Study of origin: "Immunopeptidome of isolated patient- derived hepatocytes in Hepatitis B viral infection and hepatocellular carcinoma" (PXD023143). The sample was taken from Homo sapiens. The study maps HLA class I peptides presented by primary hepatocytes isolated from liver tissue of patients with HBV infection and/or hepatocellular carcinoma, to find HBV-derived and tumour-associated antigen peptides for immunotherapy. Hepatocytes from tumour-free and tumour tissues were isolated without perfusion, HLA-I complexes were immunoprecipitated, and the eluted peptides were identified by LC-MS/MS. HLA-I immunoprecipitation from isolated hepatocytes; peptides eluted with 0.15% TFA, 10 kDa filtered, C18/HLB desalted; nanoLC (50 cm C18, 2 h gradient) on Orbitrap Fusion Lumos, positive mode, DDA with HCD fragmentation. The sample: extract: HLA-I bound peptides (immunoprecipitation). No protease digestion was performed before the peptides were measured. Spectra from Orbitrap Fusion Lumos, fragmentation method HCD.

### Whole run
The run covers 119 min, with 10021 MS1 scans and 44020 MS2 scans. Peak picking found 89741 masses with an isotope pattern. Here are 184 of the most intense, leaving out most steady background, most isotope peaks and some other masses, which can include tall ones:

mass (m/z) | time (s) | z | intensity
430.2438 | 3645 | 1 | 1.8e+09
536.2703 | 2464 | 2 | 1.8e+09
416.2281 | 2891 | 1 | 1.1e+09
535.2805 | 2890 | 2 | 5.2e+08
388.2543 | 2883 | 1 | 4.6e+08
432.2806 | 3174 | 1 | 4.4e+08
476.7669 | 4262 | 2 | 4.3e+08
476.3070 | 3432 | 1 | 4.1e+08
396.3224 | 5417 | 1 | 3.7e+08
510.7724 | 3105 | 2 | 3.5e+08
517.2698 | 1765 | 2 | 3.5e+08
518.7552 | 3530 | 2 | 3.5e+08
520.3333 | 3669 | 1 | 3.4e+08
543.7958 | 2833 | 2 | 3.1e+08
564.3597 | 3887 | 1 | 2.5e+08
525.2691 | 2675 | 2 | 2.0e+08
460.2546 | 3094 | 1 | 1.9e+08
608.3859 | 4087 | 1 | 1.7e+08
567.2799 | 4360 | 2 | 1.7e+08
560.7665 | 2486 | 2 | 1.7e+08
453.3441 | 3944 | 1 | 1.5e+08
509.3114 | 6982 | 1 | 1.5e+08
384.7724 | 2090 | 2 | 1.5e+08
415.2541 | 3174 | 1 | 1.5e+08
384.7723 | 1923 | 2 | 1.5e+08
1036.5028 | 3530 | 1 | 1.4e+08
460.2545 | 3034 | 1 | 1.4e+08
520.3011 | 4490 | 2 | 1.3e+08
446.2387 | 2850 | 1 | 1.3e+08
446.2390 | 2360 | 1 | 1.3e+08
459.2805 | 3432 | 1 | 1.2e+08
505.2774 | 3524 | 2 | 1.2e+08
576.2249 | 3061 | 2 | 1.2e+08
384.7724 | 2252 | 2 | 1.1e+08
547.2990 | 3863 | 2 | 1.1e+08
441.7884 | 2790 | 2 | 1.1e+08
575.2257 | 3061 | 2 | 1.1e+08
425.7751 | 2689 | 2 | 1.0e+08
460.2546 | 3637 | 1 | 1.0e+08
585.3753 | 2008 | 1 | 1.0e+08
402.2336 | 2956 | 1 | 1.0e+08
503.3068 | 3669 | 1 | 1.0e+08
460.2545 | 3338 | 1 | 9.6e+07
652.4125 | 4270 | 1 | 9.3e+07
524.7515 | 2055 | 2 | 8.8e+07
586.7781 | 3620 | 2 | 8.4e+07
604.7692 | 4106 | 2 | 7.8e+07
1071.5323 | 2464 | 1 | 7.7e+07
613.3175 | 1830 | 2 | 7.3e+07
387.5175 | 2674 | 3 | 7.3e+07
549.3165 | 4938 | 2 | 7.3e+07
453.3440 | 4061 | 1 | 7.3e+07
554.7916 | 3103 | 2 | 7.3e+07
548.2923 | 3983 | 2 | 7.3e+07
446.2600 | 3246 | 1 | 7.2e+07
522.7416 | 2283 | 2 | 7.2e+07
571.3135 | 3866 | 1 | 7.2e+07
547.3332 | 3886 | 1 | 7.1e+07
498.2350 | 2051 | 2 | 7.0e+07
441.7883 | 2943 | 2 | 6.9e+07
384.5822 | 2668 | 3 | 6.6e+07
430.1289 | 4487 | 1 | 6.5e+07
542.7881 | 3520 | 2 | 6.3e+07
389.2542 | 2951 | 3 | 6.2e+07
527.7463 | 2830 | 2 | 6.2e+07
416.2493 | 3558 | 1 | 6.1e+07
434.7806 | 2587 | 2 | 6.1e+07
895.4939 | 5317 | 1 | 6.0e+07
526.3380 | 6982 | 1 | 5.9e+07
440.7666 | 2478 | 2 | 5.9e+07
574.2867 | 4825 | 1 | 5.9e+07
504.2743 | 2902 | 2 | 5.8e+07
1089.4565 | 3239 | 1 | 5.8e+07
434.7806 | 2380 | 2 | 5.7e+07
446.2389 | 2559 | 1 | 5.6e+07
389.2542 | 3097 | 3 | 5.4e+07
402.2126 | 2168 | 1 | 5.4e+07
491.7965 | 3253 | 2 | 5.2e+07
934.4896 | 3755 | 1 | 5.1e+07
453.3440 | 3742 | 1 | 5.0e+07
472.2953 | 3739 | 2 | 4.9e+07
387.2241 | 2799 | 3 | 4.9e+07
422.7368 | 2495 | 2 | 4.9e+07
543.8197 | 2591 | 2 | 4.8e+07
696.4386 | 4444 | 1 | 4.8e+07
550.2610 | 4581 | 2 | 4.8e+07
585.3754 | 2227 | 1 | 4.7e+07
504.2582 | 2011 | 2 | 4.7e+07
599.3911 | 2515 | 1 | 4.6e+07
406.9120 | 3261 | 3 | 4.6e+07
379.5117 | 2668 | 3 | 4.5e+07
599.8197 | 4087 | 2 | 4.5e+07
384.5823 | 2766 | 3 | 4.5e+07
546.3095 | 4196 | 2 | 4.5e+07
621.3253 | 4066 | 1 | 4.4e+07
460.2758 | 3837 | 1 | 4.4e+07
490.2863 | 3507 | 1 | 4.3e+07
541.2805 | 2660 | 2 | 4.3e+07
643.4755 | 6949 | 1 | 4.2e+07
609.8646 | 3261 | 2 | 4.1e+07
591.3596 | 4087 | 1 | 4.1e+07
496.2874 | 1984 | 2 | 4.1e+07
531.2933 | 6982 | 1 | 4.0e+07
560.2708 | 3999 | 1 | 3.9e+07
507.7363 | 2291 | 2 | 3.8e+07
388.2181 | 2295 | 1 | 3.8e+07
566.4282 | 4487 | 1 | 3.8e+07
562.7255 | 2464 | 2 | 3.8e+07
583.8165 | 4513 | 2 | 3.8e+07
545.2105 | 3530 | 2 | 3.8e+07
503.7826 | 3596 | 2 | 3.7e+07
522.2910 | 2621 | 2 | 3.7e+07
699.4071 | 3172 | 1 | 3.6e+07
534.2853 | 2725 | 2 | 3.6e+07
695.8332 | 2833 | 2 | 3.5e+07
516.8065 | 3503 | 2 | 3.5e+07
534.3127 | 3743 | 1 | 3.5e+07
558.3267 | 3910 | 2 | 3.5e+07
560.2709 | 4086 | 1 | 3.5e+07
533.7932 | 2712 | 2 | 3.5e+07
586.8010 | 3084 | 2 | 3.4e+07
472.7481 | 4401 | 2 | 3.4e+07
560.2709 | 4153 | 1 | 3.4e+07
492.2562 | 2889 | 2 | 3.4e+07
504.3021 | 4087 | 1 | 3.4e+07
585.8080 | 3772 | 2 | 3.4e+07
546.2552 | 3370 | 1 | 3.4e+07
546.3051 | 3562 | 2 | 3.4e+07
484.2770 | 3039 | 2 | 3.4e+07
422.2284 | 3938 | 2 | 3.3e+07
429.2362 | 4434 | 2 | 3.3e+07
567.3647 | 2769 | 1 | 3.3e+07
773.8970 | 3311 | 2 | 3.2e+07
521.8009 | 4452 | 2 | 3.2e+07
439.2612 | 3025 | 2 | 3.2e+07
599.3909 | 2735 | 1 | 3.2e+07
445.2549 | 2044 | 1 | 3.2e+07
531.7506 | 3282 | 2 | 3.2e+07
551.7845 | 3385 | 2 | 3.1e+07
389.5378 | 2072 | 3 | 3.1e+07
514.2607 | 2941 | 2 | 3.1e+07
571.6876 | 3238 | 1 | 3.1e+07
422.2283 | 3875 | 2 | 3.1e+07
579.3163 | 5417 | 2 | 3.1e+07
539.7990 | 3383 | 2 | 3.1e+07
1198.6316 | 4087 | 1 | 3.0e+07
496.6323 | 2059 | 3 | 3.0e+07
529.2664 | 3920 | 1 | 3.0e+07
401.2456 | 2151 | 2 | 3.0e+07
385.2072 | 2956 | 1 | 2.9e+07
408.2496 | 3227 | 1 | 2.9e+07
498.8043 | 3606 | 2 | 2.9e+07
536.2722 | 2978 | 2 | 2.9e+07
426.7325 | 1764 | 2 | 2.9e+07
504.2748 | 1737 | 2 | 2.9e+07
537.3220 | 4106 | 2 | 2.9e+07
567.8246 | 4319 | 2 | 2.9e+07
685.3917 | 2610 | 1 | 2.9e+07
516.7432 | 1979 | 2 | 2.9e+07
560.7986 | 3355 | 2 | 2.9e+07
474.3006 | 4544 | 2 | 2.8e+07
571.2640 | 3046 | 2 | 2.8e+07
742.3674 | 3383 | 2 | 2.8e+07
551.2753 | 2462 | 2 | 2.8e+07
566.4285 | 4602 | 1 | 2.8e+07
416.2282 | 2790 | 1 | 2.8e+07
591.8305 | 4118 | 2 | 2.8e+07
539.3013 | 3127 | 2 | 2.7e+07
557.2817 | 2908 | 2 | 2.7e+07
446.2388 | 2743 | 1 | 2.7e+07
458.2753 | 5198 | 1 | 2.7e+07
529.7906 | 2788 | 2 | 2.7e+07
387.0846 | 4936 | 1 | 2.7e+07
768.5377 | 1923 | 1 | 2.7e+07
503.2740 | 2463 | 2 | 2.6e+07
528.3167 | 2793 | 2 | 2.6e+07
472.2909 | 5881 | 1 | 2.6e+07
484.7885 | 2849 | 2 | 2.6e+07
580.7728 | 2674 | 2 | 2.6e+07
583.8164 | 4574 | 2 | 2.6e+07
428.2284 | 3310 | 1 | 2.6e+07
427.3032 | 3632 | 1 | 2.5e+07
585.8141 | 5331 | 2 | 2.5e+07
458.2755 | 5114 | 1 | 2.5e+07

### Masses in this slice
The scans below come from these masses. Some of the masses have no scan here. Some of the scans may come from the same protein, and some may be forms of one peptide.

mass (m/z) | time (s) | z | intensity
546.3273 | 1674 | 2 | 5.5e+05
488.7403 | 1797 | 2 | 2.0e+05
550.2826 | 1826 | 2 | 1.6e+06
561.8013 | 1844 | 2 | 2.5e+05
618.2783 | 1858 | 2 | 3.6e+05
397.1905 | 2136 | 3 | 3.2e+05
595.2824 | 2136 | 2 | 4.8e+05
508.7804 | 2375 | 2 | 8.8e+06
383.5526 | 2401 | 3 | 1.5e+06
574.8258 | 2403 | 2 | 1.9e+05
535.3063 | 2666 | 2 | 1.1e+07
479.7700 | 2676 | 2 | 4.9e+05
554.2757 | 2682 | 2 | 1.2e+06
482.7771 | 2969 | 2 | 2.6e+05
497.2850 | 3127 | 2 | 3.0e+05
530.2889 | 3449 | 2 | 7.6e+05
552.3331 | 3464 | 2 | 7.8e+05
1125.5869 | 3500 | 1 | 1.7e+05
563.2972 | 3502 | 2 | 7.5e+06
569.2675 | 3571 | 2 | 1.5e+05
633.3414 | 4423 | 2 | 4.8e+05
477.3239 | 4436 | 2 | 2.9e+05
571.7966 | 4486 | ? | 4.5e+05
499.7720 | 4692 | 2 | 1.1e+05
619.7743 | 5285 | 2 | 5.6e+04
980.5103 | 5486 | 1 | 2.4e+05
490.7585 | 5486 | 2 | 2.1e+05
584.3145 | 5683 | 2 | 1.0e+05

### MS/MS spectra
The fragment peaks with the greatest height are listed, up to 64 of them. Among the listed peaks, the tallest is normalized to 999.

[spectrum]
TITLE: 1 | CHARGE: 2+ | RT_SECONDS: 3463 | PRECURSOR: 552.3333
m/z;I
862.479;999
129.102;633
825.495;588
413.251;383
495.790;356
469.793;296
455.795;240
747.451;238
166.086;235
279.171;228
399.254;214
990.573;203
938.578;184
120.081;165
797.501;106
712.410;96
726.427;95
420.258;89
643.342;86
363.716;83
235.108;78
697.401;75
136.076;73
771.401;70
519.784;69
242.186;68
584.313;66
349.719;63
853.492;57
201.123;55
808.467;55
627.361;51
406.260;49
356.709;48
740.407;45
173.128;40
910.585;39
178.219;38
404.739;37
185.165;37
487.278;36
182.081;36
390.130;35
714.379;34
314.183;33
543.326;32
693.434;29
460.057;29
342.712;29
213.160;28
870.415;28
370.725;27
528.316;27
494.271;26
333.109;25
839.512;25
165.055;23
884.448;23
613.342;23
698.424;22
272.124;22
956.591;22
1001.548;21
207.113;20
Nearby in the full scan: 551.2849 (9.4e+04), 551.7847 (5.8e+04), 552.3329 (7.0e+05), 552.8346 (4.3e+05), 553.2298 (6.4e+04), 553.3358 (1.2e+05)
Best candidate: IKDNRVVLF [0.99]
Peak annotations:
- y1, 166.086
- y2, 279.171
- y6, 747.451
- y7, 862.479
- y8, 990.573
- y8²⁺, 495.790
- b2, 242.186
- b5, 627.361
- b5²⁺, 314.183
- b6, 726.427
- b6²⁺, 363.716
- b7, 825.495
- b7²⁺, 413.251
- b8, 938.578
- b8²⁺, 469.793
- y8-NH3²⁺, 487.278
- b7-NH3, 808.467
- b7-NH3²⁺, 404.739
- a7, 797.501
- a8, 910.585
- prec-H2O²⁺, 543.326
- internal VL-CO, 185.165
- internal VL, 213.160
- imm(F), 120.081

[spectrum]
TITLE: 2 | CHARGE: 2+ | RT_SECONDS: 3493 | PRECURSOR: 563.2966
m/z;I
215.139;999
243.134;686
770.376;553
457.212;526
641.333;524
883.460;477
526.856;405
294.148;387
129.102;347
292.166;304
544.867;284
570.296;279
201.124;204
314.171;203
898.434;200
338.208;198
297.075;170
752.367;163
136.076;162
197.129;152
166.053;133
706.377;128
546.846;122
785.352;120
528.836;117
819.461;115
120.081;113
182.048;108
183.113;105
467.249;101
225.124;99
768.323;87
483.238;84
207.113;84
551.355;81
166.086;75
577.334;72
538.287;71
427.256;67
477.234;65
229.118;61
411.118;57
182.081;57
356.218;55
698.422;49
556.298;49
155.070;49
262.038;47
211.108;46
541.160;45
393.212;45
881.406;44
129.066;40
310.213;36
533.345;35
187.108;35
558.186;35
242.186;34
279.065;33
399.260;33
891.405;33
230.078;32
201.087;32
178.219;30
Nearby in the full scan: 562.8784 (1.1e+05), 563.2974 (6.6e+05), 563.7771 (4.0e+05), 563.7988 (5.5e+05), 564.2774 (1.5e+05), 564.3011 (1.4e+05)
Best candidate: EIIEAIYKM[Oxidation] [0.99]
Peak annotations:
- y1, 166.053
- y2, 294.148
- y3, 457.212
- y4, 570.296
- y5, 641.333
- y6, 770.376
- y7, 883.460
- b2, 243.134
- b3, 356.218
- b5, 556.298
- y3-CH4SO, 393.212
- y5-CH4SO, 577.334
- y6-CH4SO, 706.377
- y6-H2O, 752.367
- y7-CH4SO, 819.461
- b2-H2O, 225.124
- b3-H2O, 338.208
- b4-H2O, 467.249
- b5-H2O, 538.287
- a2, 215.139
- internal EA, 201.087
- internal YK, 292.166
- internal IEA, 314.171
- internal IIEA, 427.256
- internal EAIY, 477.234
- imm(Y), 136.076

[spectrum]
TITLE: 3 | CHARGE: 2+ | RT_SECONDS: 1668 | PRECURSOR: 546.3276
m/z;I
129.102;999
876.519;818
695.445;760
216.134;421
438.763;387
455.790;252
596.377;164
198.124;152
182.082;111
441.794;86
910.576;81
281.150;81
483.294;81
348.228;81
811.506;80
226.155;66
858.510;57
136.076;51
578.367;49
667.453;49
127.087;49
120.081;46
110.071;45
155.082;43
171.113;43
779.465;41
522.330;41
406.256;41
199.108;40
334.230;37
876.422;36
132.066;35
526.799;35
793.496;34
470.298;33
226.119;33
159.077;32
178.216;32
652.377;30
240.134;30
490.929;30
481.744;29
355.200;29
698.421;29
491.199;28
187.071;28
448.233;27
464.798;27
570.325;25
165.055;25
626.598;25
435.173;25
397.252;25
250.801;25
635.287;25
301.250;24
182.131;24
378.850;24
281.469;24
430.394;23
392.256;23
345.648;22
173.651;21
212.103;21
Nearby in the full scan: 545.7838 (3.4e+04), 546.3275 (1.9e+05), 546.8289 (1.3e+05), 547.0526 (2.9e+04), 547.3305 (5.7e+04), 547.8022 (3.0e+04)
Best candidate: SKPKEKLVY [0.99]
Peak annotations:
- y1, 182.082
- y2, 281.150
- y4, 522.330
- y6, 779.465
- y7, 876.519
- y7²⁺, 438.763
- b2, 216.134
- b5, 570.325
- b6, 698.421
- b7, 811.506
- b7²⁺, 406.256
- b8, 910.576
- b8²⁺, 455.790
- y7-H2O, 858.510
- b2-H2O, 198.124
- b2-NH3, 199.108
- b7-H2O, 793.496
- b7-H2O²⁺, 397.252
- internal KP, 226.155
- internal PKE, 355.200
- internal EKLV, 470.298
- internal KPKE, 483.294
- internal PKEKL, 596.377
- internal PKEKLV, 695.445
- imm(Y), 136.076

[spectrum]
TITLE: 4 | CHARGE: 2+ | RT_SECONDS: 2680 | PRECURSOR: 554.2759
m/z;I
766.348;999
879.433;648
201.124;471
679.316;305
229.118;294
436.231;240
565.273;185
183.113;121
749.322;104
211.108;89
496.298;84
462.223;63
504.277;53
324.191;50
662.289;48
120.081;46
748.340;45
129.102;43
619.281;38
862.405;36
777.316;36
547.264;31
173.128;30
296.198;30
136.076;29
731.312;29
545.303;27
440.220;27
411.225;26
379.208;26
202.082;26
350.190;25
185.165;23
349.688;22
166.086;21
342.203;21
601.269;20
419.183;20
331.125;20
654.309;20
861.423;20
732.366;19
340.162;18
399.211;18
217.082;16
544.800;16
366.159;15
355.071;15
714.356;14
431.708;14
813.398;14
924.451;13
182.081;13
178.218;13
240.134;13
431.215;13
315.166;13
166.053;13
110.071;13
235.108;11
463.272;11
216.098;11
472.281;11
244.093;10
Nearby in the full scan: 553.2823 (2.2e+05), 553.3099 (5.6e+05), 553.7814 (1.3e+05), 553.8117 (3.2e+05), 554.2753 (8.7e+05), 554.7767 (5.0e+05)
Best candidate: EVISNEGGRF [0.99]
Peak annotations:
- y1, 166.086
- y3, 379.208
- y4, 436.231
- y5, 565.273
- y6, 679.316
- y6²⁺, 340.162
- y7, 766.348
- y8, 879.433
- y8²⁺, 440.220
- b2, 229.118
- b3, 342.203
- y5-H2O, 547.264
- y6-NH3, 662.289
- y7-H2O, 748.340
- y7-NH3, 749.322
- y8-H2O, 861.423
- y8-NH3, 862.405
- y8-H2O²⁺, 431.215
- y8-NH3²⁺, 431.708
- b2-H2O, 211.108
- b3-H2O, 324.191
- b4-H2O, 411.225
- b6-H2O, 654.309
- b9-H2O, 924.451
- a2, 201.124
- internal SN, 202.082
- internal NE-CO, 216.098
- internal NE, 244.093
- internal ISN, 315.166
- internal SNE, 331.125
- imm(F), 120.081

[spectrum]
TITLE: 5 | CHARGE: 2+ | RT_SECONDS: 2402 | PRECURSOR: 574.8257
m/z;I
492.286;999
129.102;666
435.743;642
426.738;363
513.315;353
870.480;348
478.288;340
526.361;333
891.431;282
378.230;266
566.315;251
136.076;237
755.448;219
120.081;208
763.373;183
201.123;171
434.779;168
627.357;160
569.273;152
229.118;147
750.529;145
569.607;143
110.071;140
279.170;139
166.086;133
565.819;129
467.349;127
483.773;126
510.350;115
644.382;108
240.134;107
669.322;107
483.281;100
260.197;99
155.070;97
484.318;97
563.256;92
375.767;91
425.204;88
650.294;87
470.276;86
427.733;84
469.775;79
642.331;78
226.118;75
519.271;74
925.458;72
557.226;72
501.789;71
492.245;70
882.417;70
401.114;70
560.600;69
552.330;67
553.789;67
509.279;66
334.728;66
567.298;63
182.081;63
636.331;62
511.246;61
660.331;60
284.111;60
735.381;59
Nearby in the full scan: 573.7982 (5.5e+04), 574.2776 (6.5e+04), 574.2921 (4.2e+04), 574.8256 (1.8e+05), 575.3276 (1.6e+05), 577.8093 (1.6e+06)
Best candidate: RKLDNKDLF [0.98]
Peak annotations:
- y1, 166.086
- y2, 279.170
- y5, 636.331
- b4, 513.315
- b5, 627.357
- b6, 755.448
- b6²⁺, 378.230
- b7, 870.480
- b7²⁺, 435.743
- b8²⁺, 492.286
- b7-H2O²⁺, 426.738
- b8-H2O²⁺, 483.281
- b8-NH3²⁺, 483.773
- prec-H2O²⁺, 565.819
- prec-NH3²⁺, 566.315
- internal LD-CO, 201.123
- internal LD, 229.118
- imm(F), 120.081

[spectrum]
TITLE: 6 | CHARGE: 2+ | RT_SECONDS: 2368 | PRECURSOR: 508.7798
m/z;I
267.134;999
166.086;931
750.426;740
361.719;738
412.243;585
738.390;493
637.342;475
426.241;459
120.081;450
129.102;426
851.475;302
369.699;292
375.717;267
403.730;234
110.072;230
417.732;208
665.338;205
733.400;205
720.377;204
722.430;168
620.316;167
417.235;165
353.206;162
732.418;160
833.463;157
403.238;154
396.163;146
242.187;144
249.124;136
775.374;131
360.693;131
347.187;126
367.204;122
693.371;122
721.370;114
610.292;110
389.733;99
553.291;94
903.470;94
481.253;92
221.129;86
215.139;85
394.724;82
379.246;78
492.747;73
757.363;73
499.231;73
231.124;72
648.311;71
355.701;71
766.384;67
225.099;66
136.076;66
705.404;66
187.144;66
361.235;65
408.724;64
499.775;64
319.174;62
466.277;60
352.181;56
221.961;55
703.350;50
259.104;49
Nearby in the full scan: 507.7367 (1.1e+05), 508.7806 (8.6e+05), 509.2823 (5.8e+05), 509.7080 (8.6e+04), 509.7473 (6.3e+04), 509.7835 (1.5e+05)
Best candidate: IKHSGNITF [0.99]
Peak annotations:
- y1, 166.086
- y2, 267.134
- y7, 775.374
- y8, 903.470
- b2, 242.187
- b3, 379.246
- b4, 466.277
- b6, 637.342
- b6²⁺, 319.174
- b7, 750.426
- b7²⁺, 375.717
- b8, 851.475
- b8²⁺, 426.241
- y2-H2O, 249.124
- y7-H2O, 757.363
- b3-H2O, 361.235
- b6-NH3, 620.316
- b7-H2O, 732.418
- b7-NH3, 733.400
- b7-NH3²⁺, 367.204
- b8-H2O, 833.463
- b8-H2O²⁺, 417.235
- b8-NH3²⁺, 417.732
- a7, 722.430
- prec-H2O²⁺, 499.775
- internal IT-CO, 187.144
- internal IT, 215.139
- internal HS, 225.099
- internal SGN, 259.104
- internal HSGN, 396.163
- imm(H), 110.072
- imm(F), 120.081

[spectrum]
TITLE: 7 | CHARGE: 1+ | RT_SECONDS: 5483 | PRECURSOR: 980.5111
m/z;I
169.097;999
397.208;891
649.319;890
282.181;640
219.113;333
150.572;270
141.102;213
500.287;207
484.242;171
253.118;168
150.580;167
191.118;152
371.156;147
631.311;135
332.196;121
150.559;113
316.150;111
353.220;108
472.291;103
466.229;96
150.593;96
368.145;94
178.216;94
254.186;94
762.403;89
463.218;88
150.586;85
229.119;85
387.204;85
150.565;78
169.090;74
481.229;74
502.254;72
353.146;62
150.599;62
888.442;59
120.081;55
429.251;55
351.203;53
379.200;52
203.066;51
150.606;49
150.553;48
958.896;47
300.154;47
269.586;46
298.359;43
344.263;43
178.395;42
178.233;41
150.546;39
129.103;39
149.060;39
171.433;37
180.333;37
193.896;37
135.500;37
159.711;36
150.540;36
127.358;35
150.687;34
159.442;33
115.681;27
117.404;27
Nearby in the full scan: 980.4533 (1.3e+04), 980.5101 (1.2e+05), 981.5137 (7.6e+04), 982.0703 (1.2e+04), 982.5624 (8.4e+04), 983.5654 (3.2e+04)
Best candidate: AFIPAIDSF [0.99]
Peak annotations:
- y2, 253.118
- y3, 368.145
- y4, 481.229
- y6, 649.319
- y7, 762.403
- b2, 219.113
- b3, 332.196
- b4, 429.251
- b5, 500.287
- y4-H2O, 463.218
- y6-H2O, 631.311
- a2, 191.118
- a5, 472.291
- internal IPA, 282.181
- internal AID, 300.154
- internal IDS, 316.150
- internal PAID, 397.208
- internal PAIDS, 484.242
- imm(F), 120.081

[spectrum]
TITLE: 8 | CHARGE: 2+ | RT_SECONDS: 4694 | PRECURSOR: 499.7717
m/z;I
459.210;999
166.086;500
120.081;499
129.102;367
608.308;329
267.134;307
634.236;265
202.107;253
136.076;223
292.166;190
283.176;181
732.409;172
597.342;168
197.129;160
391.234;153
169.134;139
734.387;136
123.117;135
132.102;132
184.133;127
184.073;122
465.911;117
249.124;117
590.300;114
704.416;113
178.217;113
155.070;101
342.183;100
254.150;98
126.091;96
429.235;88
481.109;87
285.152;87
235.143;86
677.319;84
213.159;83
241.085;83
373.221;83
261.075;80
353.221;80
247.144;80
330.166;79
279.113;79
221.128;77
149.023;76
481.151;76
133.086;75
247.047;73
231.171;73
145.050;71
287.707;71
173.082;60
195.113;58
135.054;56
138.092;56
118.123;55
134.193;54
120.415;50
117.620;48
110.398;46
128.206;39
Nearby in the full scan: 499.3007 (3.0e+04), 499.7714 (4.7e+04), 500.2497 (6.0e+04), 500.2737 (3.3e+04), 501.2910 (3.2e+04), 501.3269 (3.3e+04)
Best candidate: YKVPPFTF [0.90]
Peak annotations:
- y1, 166.086
- y2, 267.134
- y5, 608.308
- b2, 292.166
- b3, 391.234
- b6, 732.409
- y2-H2O, 249.124
- y5-H2O, 590.300
- b3-H2O, 373.221
- a6, 704.416
- internal PPF, 342.183
- imm(F), 120.081
- imm(Y), 136.076

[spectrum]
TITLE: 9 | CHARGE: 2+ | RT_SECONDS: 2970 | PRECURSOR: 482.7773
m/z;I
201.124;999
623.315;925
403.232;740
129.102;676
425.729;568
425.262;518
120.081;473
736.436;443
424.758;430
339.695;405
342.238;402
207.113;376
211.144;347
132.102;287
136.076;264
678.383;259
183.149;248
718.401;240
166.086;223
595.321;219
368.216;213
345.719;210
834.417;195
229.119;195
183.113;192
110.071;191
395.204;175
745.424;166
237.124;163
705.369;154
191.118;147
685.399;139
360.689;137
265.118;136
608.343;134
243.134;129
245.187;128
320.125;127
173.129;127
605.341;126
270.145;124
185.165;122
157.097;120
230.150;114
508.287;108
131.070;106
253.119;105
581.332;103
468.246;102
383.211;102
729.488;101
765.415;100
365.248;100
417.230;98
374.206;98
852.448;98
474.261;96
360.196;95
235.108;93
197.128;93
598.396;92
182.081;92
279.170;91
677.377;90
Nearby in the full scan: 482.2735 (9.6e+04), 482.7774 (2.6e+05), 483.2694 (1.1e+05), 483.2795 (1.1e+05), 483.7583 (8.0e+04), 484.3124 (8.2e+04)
Best candidate: DIKEHPLL [0.99]
Peak annotations:
- y1, 132.102
- y2, 245.187
- y3, 342.238
- y5, 608.343
- y6, 736.436
- y7²⁺, 425.262
- b2, 229.119
- b5, 623.315
- b6²⁺, 360.689
- b7²⁺, 417.230
- b4-H2O, 468.246
- a2, 201.124
- a5, 595.321
- prec-NH3²⁺, 474.261
- internal KEH, 395.204
- internal IKEH, 508.287
- imm(H), 110.071

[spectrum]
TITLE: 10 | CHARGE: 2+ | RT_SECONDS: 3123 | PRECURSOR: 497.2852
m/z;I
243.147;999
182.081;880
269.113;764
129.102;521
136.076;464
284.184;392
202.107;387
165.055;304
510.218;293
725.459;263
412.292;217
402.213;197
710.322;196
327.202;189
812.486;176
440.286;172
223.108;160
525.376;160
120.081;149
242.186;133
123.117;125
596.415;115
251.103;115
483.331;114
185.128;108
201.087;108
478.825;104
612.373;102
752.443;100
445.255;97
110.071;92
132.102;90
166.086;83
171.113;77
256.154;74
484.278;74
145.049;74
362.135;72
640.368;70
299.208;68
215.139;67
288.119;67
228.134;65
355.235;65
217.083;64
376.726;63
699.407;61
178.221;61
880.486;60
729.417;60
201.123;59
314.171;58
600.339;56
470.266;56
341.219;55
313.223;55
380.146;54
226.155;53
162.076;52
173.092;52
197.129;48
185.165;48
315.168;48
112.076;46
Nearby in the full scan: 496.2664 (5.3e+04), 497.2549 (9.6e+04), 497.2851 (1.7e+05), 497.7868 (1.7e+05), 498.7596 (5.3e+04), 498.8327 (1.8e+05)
Best candidate: IKAVLAESY [0.99]
Peak annotations:
- y1, 182.081
- y2, 269.113
- y8, 880.486
- b2, 242.186
- b3, 313.223
- b4, 412.292
- b5, 525.376
- b6, 596.415
- b7, 725.459
- b8, 812.486
- y2-H2O, 251.103
- y3-H2O, 380.146
- internal AES, 288.119
- internal KAV, 299.208
- internal LAE, 314.171
- internal AVLA, 355.235
- imm(Y), 136.076

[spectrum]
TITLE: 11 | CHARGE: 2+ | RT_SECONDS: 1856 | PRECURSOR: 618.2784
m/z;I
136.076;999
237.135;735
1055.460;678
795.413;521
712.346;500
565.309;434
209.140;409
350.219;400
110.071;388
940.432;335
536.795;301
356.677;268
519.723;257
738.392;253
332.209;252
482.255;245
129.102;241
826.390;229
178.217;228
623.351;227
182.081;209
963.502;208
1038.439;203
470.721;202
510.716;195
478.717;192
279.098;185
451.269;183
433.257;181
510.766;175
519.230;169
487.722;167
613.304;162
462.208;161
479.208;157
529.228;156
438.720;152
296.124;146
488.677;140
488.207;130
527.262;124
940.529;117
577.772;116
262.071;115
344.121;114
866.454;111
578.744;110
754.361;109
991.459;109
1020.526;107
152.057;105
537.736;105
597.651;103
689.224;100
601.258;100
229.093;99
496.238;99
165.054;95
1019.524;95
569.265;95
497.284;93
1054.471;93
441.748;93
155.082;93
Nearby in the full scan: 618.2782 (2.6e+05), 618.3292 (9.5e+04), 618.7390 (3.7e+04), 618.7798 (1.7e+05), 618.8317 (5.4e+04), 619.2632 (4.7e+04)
Best candidate: HVITNM[Oxidation]NNNY [0.99]
Peak annotations:
- y1, 182.081
- y2, 296.124
- b2, 237.135
- b3, 350.219
- b4, 451.269
- b5, 565.309
- b6, 712.346
- b6²⁺, 356.677
- b7, 826.390
- b8, 940.432
- b8²⁺, 470.721
- b9, 1054.471
- y2-NH3, 279.098
- b3-H2O, 332.209
- b4-H2O, 433.257
- b8-NH3²⁺, 462.208
- b9-NH3²⁺, 519.230
- a2, 209.140
- internal NN, 229.093
- imm(H), 110.071
- imm(Y), 136.076

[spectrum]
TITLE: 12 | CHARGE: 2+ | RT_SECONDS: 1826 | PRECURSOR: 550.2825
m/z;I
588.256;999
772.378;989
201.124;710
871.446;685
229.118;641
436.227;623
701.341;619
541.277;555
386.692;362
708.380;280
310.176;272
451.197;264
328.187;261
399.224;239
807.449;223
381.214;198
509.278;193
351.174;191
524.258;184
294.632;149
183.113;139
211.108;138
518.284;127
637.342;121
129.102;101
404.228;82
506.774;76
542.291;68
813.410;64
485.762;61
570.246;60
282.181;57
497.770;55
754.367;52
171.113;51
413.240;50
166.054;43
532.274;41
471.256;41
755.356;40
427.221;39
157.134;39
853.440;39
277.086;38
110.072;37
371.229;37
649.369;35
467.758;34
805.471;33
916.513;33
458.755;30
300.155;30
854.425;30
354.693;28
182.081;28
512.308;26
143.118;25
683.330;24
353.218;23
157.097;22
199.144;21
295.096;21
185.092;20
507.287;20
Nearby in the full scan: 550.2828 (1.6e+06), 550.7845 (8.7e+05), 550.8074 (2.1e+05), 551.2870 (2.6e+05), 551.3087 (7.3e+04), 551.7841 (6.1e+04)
Best candidate: EVVAIHREM[Oxidation] [0.99]
Peak annotations:
- y1, 166.054
- y2, 295.096
- y3, 451.197
- y4, 588.256
- y4²⁺, 294.632
- y5, 701.341
- y5²⁺, 351.174
- y6, 772.378
- y6²⁺, 386.692
- y7, 871.446
- y7²⁺, 436.227
- y8²⁺, 485.762
- b2, 229.118
- b3, 328.187
- b4, 399.224
- b5, 512.308
- b6, 649.369
- b7, 805.471
- b8²⁺, 467.758
- y2-H2O, 277.086
- y4-CH4SO, 524.258
- y4-H2O, 570.246
- y5-CH4SO, 637.342
- y5-H2O, 683.330
- y6-CH4SO, 708.380
- y6-H2O, 754.367
- y6-NH3, 755.356
- y6-CH4SO²⁺, 354.693
- y7-CH4SO, 807.449
- y7-H2O, 853.440
- y7-NH3, 854.425
- y7-CH4SO²⁺, 404.228
- y7-H2O²⁺, 427.221
- b2-H2O, 211.108
- b3-H2O, 310.176
- b4-H2O, 381.214
- b8-H2O²⁺, 458.755
- a2, 201.124
- a4, 371.229
- prec-CH4SO²⁺, 518.284
- prec-H2O²⁺, 541.277
- internal VA-CO, 143.118
- internal VA, 171.113
- internal VV, 199.144
- imm(H), 110.072

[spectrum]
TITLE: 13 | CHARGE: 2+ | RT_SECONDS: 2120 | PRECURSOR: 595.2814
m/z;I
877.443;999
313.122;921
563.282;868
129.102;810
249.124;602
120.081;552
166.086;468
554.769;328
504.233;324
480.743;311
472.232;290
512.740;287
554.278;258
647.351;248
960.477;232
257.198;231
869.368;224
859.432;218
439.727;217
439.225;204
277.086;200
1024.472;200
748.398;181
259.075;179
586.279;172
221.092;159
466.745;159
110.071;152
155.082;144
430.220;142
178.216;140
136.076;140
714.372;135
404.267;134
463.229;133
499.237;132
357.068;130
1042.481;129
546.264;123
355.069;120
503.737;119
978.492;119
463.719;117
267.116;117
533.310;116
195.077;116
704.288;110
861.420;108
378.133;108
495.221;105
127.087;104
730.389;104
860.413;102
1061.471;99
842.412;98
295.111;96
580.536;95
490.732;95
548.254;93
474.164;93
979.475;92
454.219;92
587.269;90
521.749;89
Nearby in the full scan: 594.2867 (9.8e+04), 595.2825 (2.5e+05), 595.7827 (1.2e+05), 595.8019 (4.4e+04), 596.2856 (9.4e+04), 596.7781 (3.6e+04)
Best candidate: KKFENTEM[Oxidation]F [0.99]
Peak annotations:
- y1, 166.086
- y2, 313.122
- y8, 1061.471
- b2, 257.198
- b3, 404.267
- b4, 533.310
- b5, 647.351
- b6, 748.398
- b7, 877.443
- b7²⁺, 439.225
- b8, 1024.472
- b8²⁺, 512.740
- y2-CH4SO, 249.124
- y2-H2O, 295.111
- y7-CH4SO, 869.368
- b6-H2O, 730.389
- b7-H2O, 859.432
- b7-NH3, 860.413
- b7-H2O²⁺, 430.220
- b8-CH4SO, 960.477
- b8-H2O²⁺, 503.737
- b8-NH3²⁺, 504.233
- prec-CH4SO²⁺, 563.282
- prec-H2O²⁺, 586.279
- internal EM[Oxidation]-H2O, 259.075
- internal EM[Oxidation], 277.086
- internal TEM[Oxidation], 378.133
- imm(F), 120.081
- b7²⁺+i, 439.727
- b7-NH3+i, 861.420

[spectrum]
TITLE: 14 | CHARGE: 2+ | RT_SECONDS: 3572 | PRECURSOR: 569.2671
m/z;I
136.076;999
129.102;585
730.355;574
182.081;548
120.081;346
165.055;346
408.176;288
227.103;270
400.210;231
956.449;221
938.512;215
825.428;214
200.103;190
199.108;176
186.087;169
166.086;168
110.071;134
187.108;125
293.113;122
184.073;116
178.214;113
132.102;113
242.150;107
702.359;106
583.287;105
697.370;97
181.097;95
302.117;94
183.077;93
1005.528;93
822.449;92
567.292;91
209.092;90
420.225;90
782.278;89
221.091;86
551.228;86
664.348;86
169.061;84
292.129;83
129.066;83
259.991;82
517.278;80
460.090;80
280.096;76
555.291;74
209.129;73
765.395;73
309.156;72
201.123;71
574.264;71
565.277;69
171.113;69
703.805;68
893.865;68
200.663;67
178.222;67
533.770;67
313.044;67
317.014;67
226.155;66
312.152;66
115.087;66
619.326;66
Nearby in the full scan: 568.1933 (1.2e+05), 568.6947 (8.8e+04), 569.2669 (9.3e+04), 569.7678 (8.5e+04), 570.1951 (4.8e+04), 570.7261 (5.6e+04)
Best candidate: YGAKYFPEY [0.99]
Peak annotations:
- y1, 182.081
- y3, 408.176
- b2, 221.091
- b3, 292.129
- b4, 420.225
- b5, 583.287
- b6, 730.355
- b8, 956.449
- y2-H2O, 293.113
- b5-H2O, 565.277
- a5, 555.291
- a6, 702.359
- imm(F), 120.081
- imm(Y), 136.076

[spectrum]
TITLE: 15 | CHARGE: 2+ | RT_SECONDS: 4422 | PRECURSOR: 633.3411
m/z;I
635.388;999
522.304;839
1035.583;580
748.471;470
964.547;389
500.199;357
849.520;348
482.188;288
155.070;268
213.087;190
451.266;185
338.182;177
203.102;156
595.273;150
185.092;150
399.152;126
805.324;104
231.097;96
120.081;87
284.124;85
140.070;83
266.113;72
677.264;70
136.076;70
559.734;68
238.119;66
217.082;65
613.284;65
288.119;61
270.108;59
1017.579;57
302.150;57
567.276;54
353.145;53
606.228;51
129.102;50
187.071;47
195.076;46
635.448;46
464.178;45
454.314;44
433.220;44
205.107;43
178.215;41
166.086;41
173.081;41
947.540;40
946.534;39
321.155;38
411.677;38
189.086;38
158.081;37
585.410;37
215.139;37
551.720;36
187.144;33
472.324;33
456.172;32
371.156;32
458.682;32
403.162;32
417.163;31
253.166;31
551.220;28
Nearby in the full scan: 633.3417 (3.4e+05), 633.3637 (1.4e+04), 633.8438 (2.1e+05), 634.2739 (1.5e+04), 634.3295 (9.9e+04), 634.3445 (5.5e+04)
Best candidate: ETADTLLALRY [0.99]
Peak annotations:
- y2, 338.182
- y3, 451.266
- y4, 522.304
- y5, 635.388
- y6, 748.471
- y7, 849.520
- y8, 964.547
- y9, 1035.583
- b2, 231.097
- b4, 417.163
- y2-NH3, 321.155
- y8-H2O, 946.534
- y9-H2O, 1017.579
- b2-H2O, 213.087
- b3-H2O, 284.124
- b4-H2O, 399.152
- b5-H2O, 500.199
- b6-H2O, 613.284
- a2, 203.102
- internal AD, 187.071
- internal TL-CO, 187.144
- internal DT-CO, 189.086
- internal TL, 215.139
- internal DT, 217.082
- internal TAD-H2O, 270.108
- internal TAD, 288.119
- internal LALR, 454.314
- imm(Y), 136.076
- y8-H2O+i, 947.540

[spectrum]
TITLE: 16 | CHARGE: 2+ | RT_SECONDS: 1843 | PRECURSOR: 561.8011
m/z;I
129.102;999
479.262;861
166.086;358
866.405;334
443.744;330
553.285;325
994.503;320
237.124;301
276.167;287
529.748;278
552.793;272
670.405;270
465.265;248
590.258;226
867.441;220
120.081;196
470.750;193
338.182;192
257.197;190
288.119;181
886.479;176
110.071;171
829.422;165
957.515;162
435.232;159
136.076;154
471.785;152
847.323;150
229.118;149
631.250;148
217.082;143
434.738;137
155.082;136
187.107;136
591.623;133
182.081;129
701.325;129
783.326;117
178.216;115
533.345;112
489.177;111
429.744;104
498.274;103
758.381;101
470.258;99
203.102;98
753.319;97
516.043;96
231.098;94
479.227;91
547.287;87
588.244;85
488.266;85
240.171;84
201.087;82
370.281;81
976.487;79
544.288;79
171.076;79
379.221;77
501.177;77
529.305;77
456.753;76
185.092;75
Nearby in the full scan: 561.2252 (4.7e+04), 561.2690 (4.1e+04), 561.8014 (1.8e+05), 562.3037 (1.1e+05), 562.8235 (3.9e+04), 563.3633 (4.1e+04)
Best candidate: KKLYHSEAF [0.99]
Peak annotations:
- y1, 166.086
- y2, 237.124
- y5, 590.258
- y6, 753.319
- y7, 866.405
- y8, 994.503
- b2, 257.197
- b3, 370.281
- b4, 533.345
- b5, 670.405
- b6²⁺, 379.221
- b7, 886.479
- b7²⁺, 443.744
- b8, 957.515
- b8²⁺, 479.262
- y8-H2O, 976.487
- b2-NH3, 240.171
- b7-H2O²⁺, 434.738
- b7-NH3²⁺, 435.232
- b8-H2O²⁺, 470.258
- b8-NH3²⁺, 470.750
- prec-H2O²⁺, 552.793
- prec-NH3²⁺, 553.285
- internal EA, 201.087
- internal SE, 217.082
- internal SEA, 288.119
- imm(H), 110.071
- imm(F), 120.081
- imm(Y), 136.076

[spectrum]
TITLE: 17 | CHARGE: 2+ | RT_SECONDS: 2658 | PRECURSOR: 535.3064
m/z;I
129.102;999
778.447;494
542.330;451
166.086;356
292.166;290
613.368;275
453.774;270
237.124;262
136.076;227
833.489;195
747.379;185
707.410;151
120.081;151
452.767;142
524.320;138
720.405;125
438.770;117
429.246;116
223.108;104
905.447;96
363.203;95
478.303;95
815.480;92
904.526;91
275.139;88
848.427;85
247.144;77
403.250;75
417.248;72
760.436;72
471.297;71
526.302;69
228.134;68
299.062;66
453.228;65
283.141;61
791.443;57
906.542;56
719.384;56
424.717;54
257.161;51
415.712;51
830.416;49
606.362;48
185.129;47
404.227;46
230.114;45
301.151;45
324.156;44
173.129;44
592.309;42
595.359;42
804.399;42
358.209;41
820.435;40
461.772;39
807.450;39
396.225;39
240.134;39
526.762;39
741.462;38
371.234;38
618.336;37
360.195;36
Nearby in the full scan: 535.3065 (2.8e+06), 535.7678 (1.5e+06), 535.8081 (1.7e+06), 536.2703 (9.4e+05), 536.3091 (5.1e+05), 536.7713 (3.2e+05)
Best candidate: YKATQKIAF [0.99]
Peak annotations:
- y1, 166.086
- y2, 237.124
- y4, 478.303
- y5, 606.362
- y6, 707.410
- y7, 778.447
- y8, 906.542
- y8²⁺, 453.774
- b2, 292.166
- b3, 363.203
- b5, 592.309
- b6, 720.405
- b7, 833.489
- b7²⁺, 417.248
- b8, 904.526
- b8²⁺, 452.767
- y7-H2O, 760.436
- b2-NH3, 275.139
- b7-H2O, 815.480
- prec-H2O²⁺, 526.302
- internal IA, 185.129
- internal TQ, 230.114
- internal QK, 257.161
- internal ATQ-H2O, 283.141
- internal ATQ, 301.151
- internal TQK, 358.209
- internal KATQ, 429.246
- internal TQKI, 471.297
- imm(F), 120.081
- imm(Y), 136.076

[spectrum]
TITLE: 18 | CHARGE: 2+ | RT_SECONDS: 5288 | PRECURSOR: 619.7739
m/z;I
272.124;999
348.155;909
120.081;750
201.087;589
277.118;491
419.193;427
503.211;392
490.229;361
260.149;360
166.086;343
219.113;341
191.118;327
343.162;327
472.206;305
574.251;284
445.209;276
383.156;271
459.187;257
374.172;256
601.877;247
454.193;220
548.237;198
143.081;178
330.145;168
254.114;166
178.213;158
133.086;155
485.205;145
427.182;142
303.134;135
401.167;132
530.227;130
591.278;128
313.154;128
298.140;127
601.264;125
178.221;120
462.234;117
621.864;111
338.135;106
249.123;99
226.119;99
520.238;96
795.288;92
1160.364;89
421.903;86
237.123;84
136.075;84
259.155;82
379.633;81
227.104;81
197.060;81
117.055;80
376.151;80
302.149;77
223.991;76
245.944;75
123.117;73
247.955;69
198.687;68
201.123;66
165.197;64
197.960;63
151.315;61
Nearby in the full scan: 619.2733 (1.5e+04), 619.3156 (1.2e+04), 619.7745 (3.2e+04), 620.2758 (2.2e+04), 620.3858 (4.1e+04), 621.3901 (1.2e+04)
Best candidate: unknown

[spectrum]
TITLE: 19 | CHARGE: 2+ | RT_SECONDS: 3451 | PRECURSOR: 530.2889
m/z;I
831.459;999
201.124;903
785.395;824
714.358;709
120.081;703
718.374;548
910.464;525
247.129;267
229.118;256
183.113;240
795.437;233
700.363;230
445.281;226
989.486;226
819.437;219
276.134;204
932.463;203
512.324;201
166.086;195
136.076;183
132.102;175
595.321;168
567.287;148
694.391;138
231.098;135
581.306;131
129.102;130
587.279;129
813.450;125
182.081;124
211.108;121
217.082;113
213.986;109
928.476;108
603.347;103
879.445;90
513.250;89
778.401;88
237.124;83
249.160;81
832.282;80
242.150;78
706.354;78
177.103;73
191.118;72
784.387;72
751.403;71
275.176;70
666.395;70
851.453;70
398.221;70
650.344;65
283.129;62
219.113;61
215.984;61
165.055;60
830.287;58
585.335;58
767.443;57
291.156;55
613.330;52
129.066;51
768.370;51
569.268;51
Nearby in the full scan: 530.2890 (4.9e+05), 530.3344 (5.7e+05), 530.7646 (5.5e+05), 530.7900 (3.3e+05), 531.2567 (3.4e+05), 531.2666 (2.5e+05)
Best candidate: EVIDRVTDL [0.99]
Peak annotations:
- y1, 132.102
- y2, 247.129
- y5, 603.347
- y6, 718.374
- y7, 831.459
- b2, 229.118
- b5, 613.330
- b7, 813.450
- b8, 928.476
- y5-H2O, 585.335
- y6-H2O, 700.363
- b2-H2O, 211.108
- b5-H2O, 595.321
- b6-H2O, 694.391
- b7-H2O, 795.437
- b7-H2O²⁺, 398.221
- b8-H2O, 910.464
- a2, 201.124
- internal TD, 217.082

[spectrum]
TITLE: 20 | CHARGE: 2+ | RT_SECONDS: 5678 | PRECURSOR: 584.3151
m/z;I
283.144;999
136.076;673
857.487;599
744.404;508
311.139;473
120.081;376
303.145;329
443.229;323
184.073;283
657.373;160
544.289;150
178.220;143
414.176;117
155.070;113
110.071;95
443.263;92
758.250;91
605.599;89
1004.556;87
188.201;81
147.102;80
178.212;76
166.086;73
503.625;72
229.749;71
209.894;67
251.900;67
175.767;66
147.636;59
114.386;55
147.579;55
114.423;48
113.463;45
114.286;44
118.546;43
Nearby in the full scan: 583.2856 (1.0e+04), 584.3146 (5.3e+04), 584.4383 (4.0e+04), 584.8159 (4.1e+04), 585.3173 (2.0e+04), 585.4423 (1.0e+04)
Best candidate: YFLSILQHF [0.99]
Peak annotations:
- y1, 166.086
- y2, 303.145
- y4, 544.289
- y5, 657.373
- y6, 744.404
- y7, 857.487
- y8, 1004.556
- b2, 311.139
- y3-NH3, 414.176
- a2, 283.144
- imm(H), 110.071
- imm(F), 120.081
- imm(Y), 136.076

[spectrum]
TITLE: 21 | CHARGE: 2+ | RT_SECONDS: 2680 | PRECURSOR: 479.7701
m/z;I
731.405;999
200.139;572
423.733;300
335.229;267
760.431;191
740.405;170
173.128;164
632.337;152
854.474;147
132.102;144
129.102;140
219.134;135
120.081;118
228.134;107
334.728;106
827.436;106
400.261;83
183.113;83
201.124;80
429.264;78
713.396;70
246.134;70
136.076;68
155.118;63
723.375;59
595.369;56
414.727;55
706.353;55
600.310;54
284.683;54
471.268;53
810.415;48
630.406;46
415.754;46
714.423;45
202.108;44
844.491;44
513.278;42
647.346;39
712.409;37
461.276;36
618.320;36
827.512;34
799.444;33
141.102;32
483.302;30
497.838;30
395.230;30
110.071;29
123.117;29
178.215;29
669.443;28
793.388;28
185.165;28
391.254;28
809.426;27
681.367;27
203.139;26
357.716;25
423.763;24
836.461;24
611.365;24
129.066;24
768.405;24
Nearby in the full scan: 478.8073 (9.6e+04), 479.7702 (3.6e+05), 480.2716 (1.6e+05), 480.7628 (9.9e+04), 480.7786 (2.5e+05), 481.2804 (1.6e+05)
Best candidate: NIVRAGESL [0.99]
Peak annotations:
- y1, 132.102
- y2, 219.134
- y6, 632.337
- y7, 731.405
- y8, 844.491
- b2, 228.134
- b4, 483.302
- b6, 611.365
- b7, 740.405
- b8, 827.436
- y2-H2O, 201.124
- y7-H2O, 713.396
- b7-NH3, 723.375
- b8-H2O, 809.426
- b8-NH3, 810.415
- a2, 200.139
- a7, 712.409
- a8, 799.444
- internal AG, 129.066

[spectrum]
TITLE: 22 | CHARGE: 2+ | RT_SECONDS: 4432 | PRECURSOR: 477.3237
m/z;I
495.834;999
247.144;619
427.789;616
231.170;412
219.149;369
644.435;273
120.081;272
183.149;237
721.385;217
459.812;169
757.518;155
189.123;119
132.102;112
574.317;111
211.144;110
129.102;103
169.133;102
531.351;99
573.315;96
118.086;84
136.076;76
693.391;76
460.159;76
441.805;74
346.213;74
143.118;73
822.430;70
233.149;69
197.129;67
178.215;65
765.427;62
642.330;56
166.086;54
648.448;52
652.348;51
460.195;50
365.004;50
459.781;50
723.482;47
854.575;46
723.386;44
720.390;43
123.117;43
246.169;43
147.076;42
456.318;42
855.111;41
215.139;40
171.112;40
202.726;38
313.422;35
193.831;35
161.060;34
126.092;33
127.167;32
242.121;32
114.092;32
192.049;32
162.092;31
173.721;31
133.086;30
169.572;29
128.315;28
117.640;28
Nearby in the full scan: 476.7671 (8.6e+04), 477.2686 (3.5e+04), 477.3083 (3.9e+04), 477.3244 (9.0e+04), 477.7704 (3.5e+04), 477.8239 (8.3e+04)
Best candidate: VPIIKTIGL [0.95]
Peak annotations:
- y1, 132.102
- y2, 189.123
- y5, 531.351
- y6, 644.435
- y7, 757.518
- y8, 854.575
- y8²⁺, 427.789
- b2, 197.129
- y1-H2O, 114.092
- y2-H2O, 171.112
- a2, 169.133
- internal IIKT, 456.318

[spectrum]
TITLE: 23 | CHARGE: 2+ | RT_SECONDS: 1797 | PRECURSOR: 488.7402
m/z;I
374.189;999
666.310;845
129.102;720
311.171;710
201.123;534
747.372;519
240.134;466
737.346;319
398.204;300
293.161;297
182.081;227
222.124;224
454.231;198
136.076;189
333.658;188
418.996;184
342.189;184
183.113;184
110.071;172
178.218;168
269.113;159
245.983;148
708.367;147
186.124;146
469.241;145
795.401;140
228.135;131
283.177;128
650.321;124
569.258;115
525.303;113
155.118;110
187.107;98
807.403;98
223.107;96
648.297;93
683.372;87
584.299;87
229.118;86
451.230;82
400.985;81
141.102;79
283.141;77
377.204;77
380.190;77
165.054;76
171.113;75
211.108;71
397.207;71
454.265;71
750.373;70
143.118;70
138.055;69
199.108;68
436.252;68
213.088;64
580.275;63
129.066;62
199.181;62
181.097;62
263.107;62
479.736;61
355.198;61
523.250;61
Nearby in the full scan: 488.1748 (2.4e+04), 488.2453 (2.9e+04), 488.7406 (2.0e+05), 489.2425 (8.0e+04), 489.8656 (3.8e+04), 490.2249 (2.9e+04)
Best candidate: [Gln->pyro-Glu]-QKAPDGKSY [0.99]
Peak annotations:
- y1, 182.081
- y2, 269.113
- y3, 397.207
- y4, 454.231
- y5, 569.258
- y6, 666.310
- y6²⁺, 333.658
- y7, 737.346
- b2, 240.134
- b3, 311.171
- b5, 523.250
- b6, 580.275
- b7, 708.367
- b8, 795.401
- b8²⁺, 398.204
- y6-H2O, 648.297
- b2-H2O, 222.124
- b2-NH3, 223.107
- b3-H2O, 293.161
- a3, 283.177
- prec-H2O²⁺, 479.736
- internal GK, 186.124
- internal PD, 213.088
- imm(Y), 136.076

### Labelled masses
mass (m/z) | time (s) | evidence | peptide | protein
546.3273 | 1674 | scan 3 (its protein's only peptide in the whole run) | SKPKEKLVY | FUCA2 (rests on one peptide)
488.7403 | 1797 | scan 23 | [Gln->pyro-Glu]-QKAPDGKSY | NMRAL1
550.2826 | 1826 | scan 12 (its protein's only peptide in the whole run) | EVVAIHREM[Oxidation] | FES (rests on one peptide)
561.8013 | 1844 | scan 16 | KKLYHSEAF | SERPINA1
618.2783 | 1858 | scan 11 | HVITNM[Oxidation]NNNY | C1QB
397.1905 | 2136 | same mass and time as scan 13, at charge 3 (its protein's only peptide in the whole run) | KKFENTEM[Oxidation]F | USP25 (rests on one peptide)
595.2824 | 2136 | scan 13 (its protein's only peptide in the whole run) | KKFENTEM[Oxidation]F | USP25 (rests on one peptide)
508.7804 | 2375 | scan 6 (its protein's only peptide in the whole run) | IKHSGNITF | RPL12 (rests on one peptide)
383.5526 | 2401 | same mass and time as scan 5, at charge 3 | RKLDNKDLF | CPNE3
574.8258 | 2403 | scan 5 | RKLDNKDLF | CPNE3
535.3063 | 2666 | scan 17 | YKATQKIAF | C1QB
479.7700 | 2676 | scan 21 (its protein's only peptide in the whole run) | NIVRAGESL | MED22 (rests on one peptide)
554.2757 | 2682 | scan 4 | EVISNEGGRF | PEAK1
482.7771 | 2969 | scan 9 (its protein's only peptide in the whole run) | DIKEHPLL | TAGAP (rests on one peptide)
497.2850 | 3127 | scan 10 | IKAVLAESY | ACO1
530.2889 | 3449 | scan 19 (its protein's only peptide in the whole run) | EVIDRVTDL | XKR9 (rests on one peptide)
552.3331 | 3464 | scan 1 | IKDNRVVLF | CPNE3
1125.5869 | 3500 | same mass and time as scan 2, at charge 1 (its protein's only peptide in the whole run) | EIIEAIYKM[Oxidation] | HPCAL4 (or a close relative) (rests on one peptide)
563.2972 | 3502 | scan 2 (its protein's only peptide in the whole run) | EIIEAIYKM[Oxidation] | HPCAL4 (or a close relative) (rests on one peptide)
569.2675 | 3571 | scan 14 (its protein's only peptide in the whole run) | YGAKYFPEY | NIT2 (rests on one peptide)
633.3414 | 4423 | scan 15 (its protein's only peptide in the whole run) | ETADTLLALRY | GFPT2 (rests on one peptide)
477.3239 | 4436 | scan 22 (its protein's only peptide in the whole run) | VPIIKTIGL | TMEM144 (rests on one peptide)
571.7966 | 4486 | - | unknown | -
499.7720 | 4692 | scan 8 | YKVPPFTF | CAVIN1
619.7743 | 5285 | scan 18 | unknown | -
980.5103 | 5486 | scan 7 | AFIPAIDSF | EFTUD2
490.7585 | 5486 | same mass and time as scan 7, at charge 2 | AFIPAIDSF | EFTUD2
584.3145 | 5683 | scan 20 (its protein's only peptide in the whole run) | YFLSILQHF | DIAPH2 (rests on one peptide)

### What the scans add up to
- Scans 1 and 5: 2 peptides of Copine-3 (CPNE3, O75131). These scans cover residues 135-143 and 148-156 of its 537 residues.
- Scans 11 and 17: 2 peptides of Complement C1q subcomponent subunit B (C1QB, P02746). These scans cover residues 116-124 and 144-153 of its 253 residues.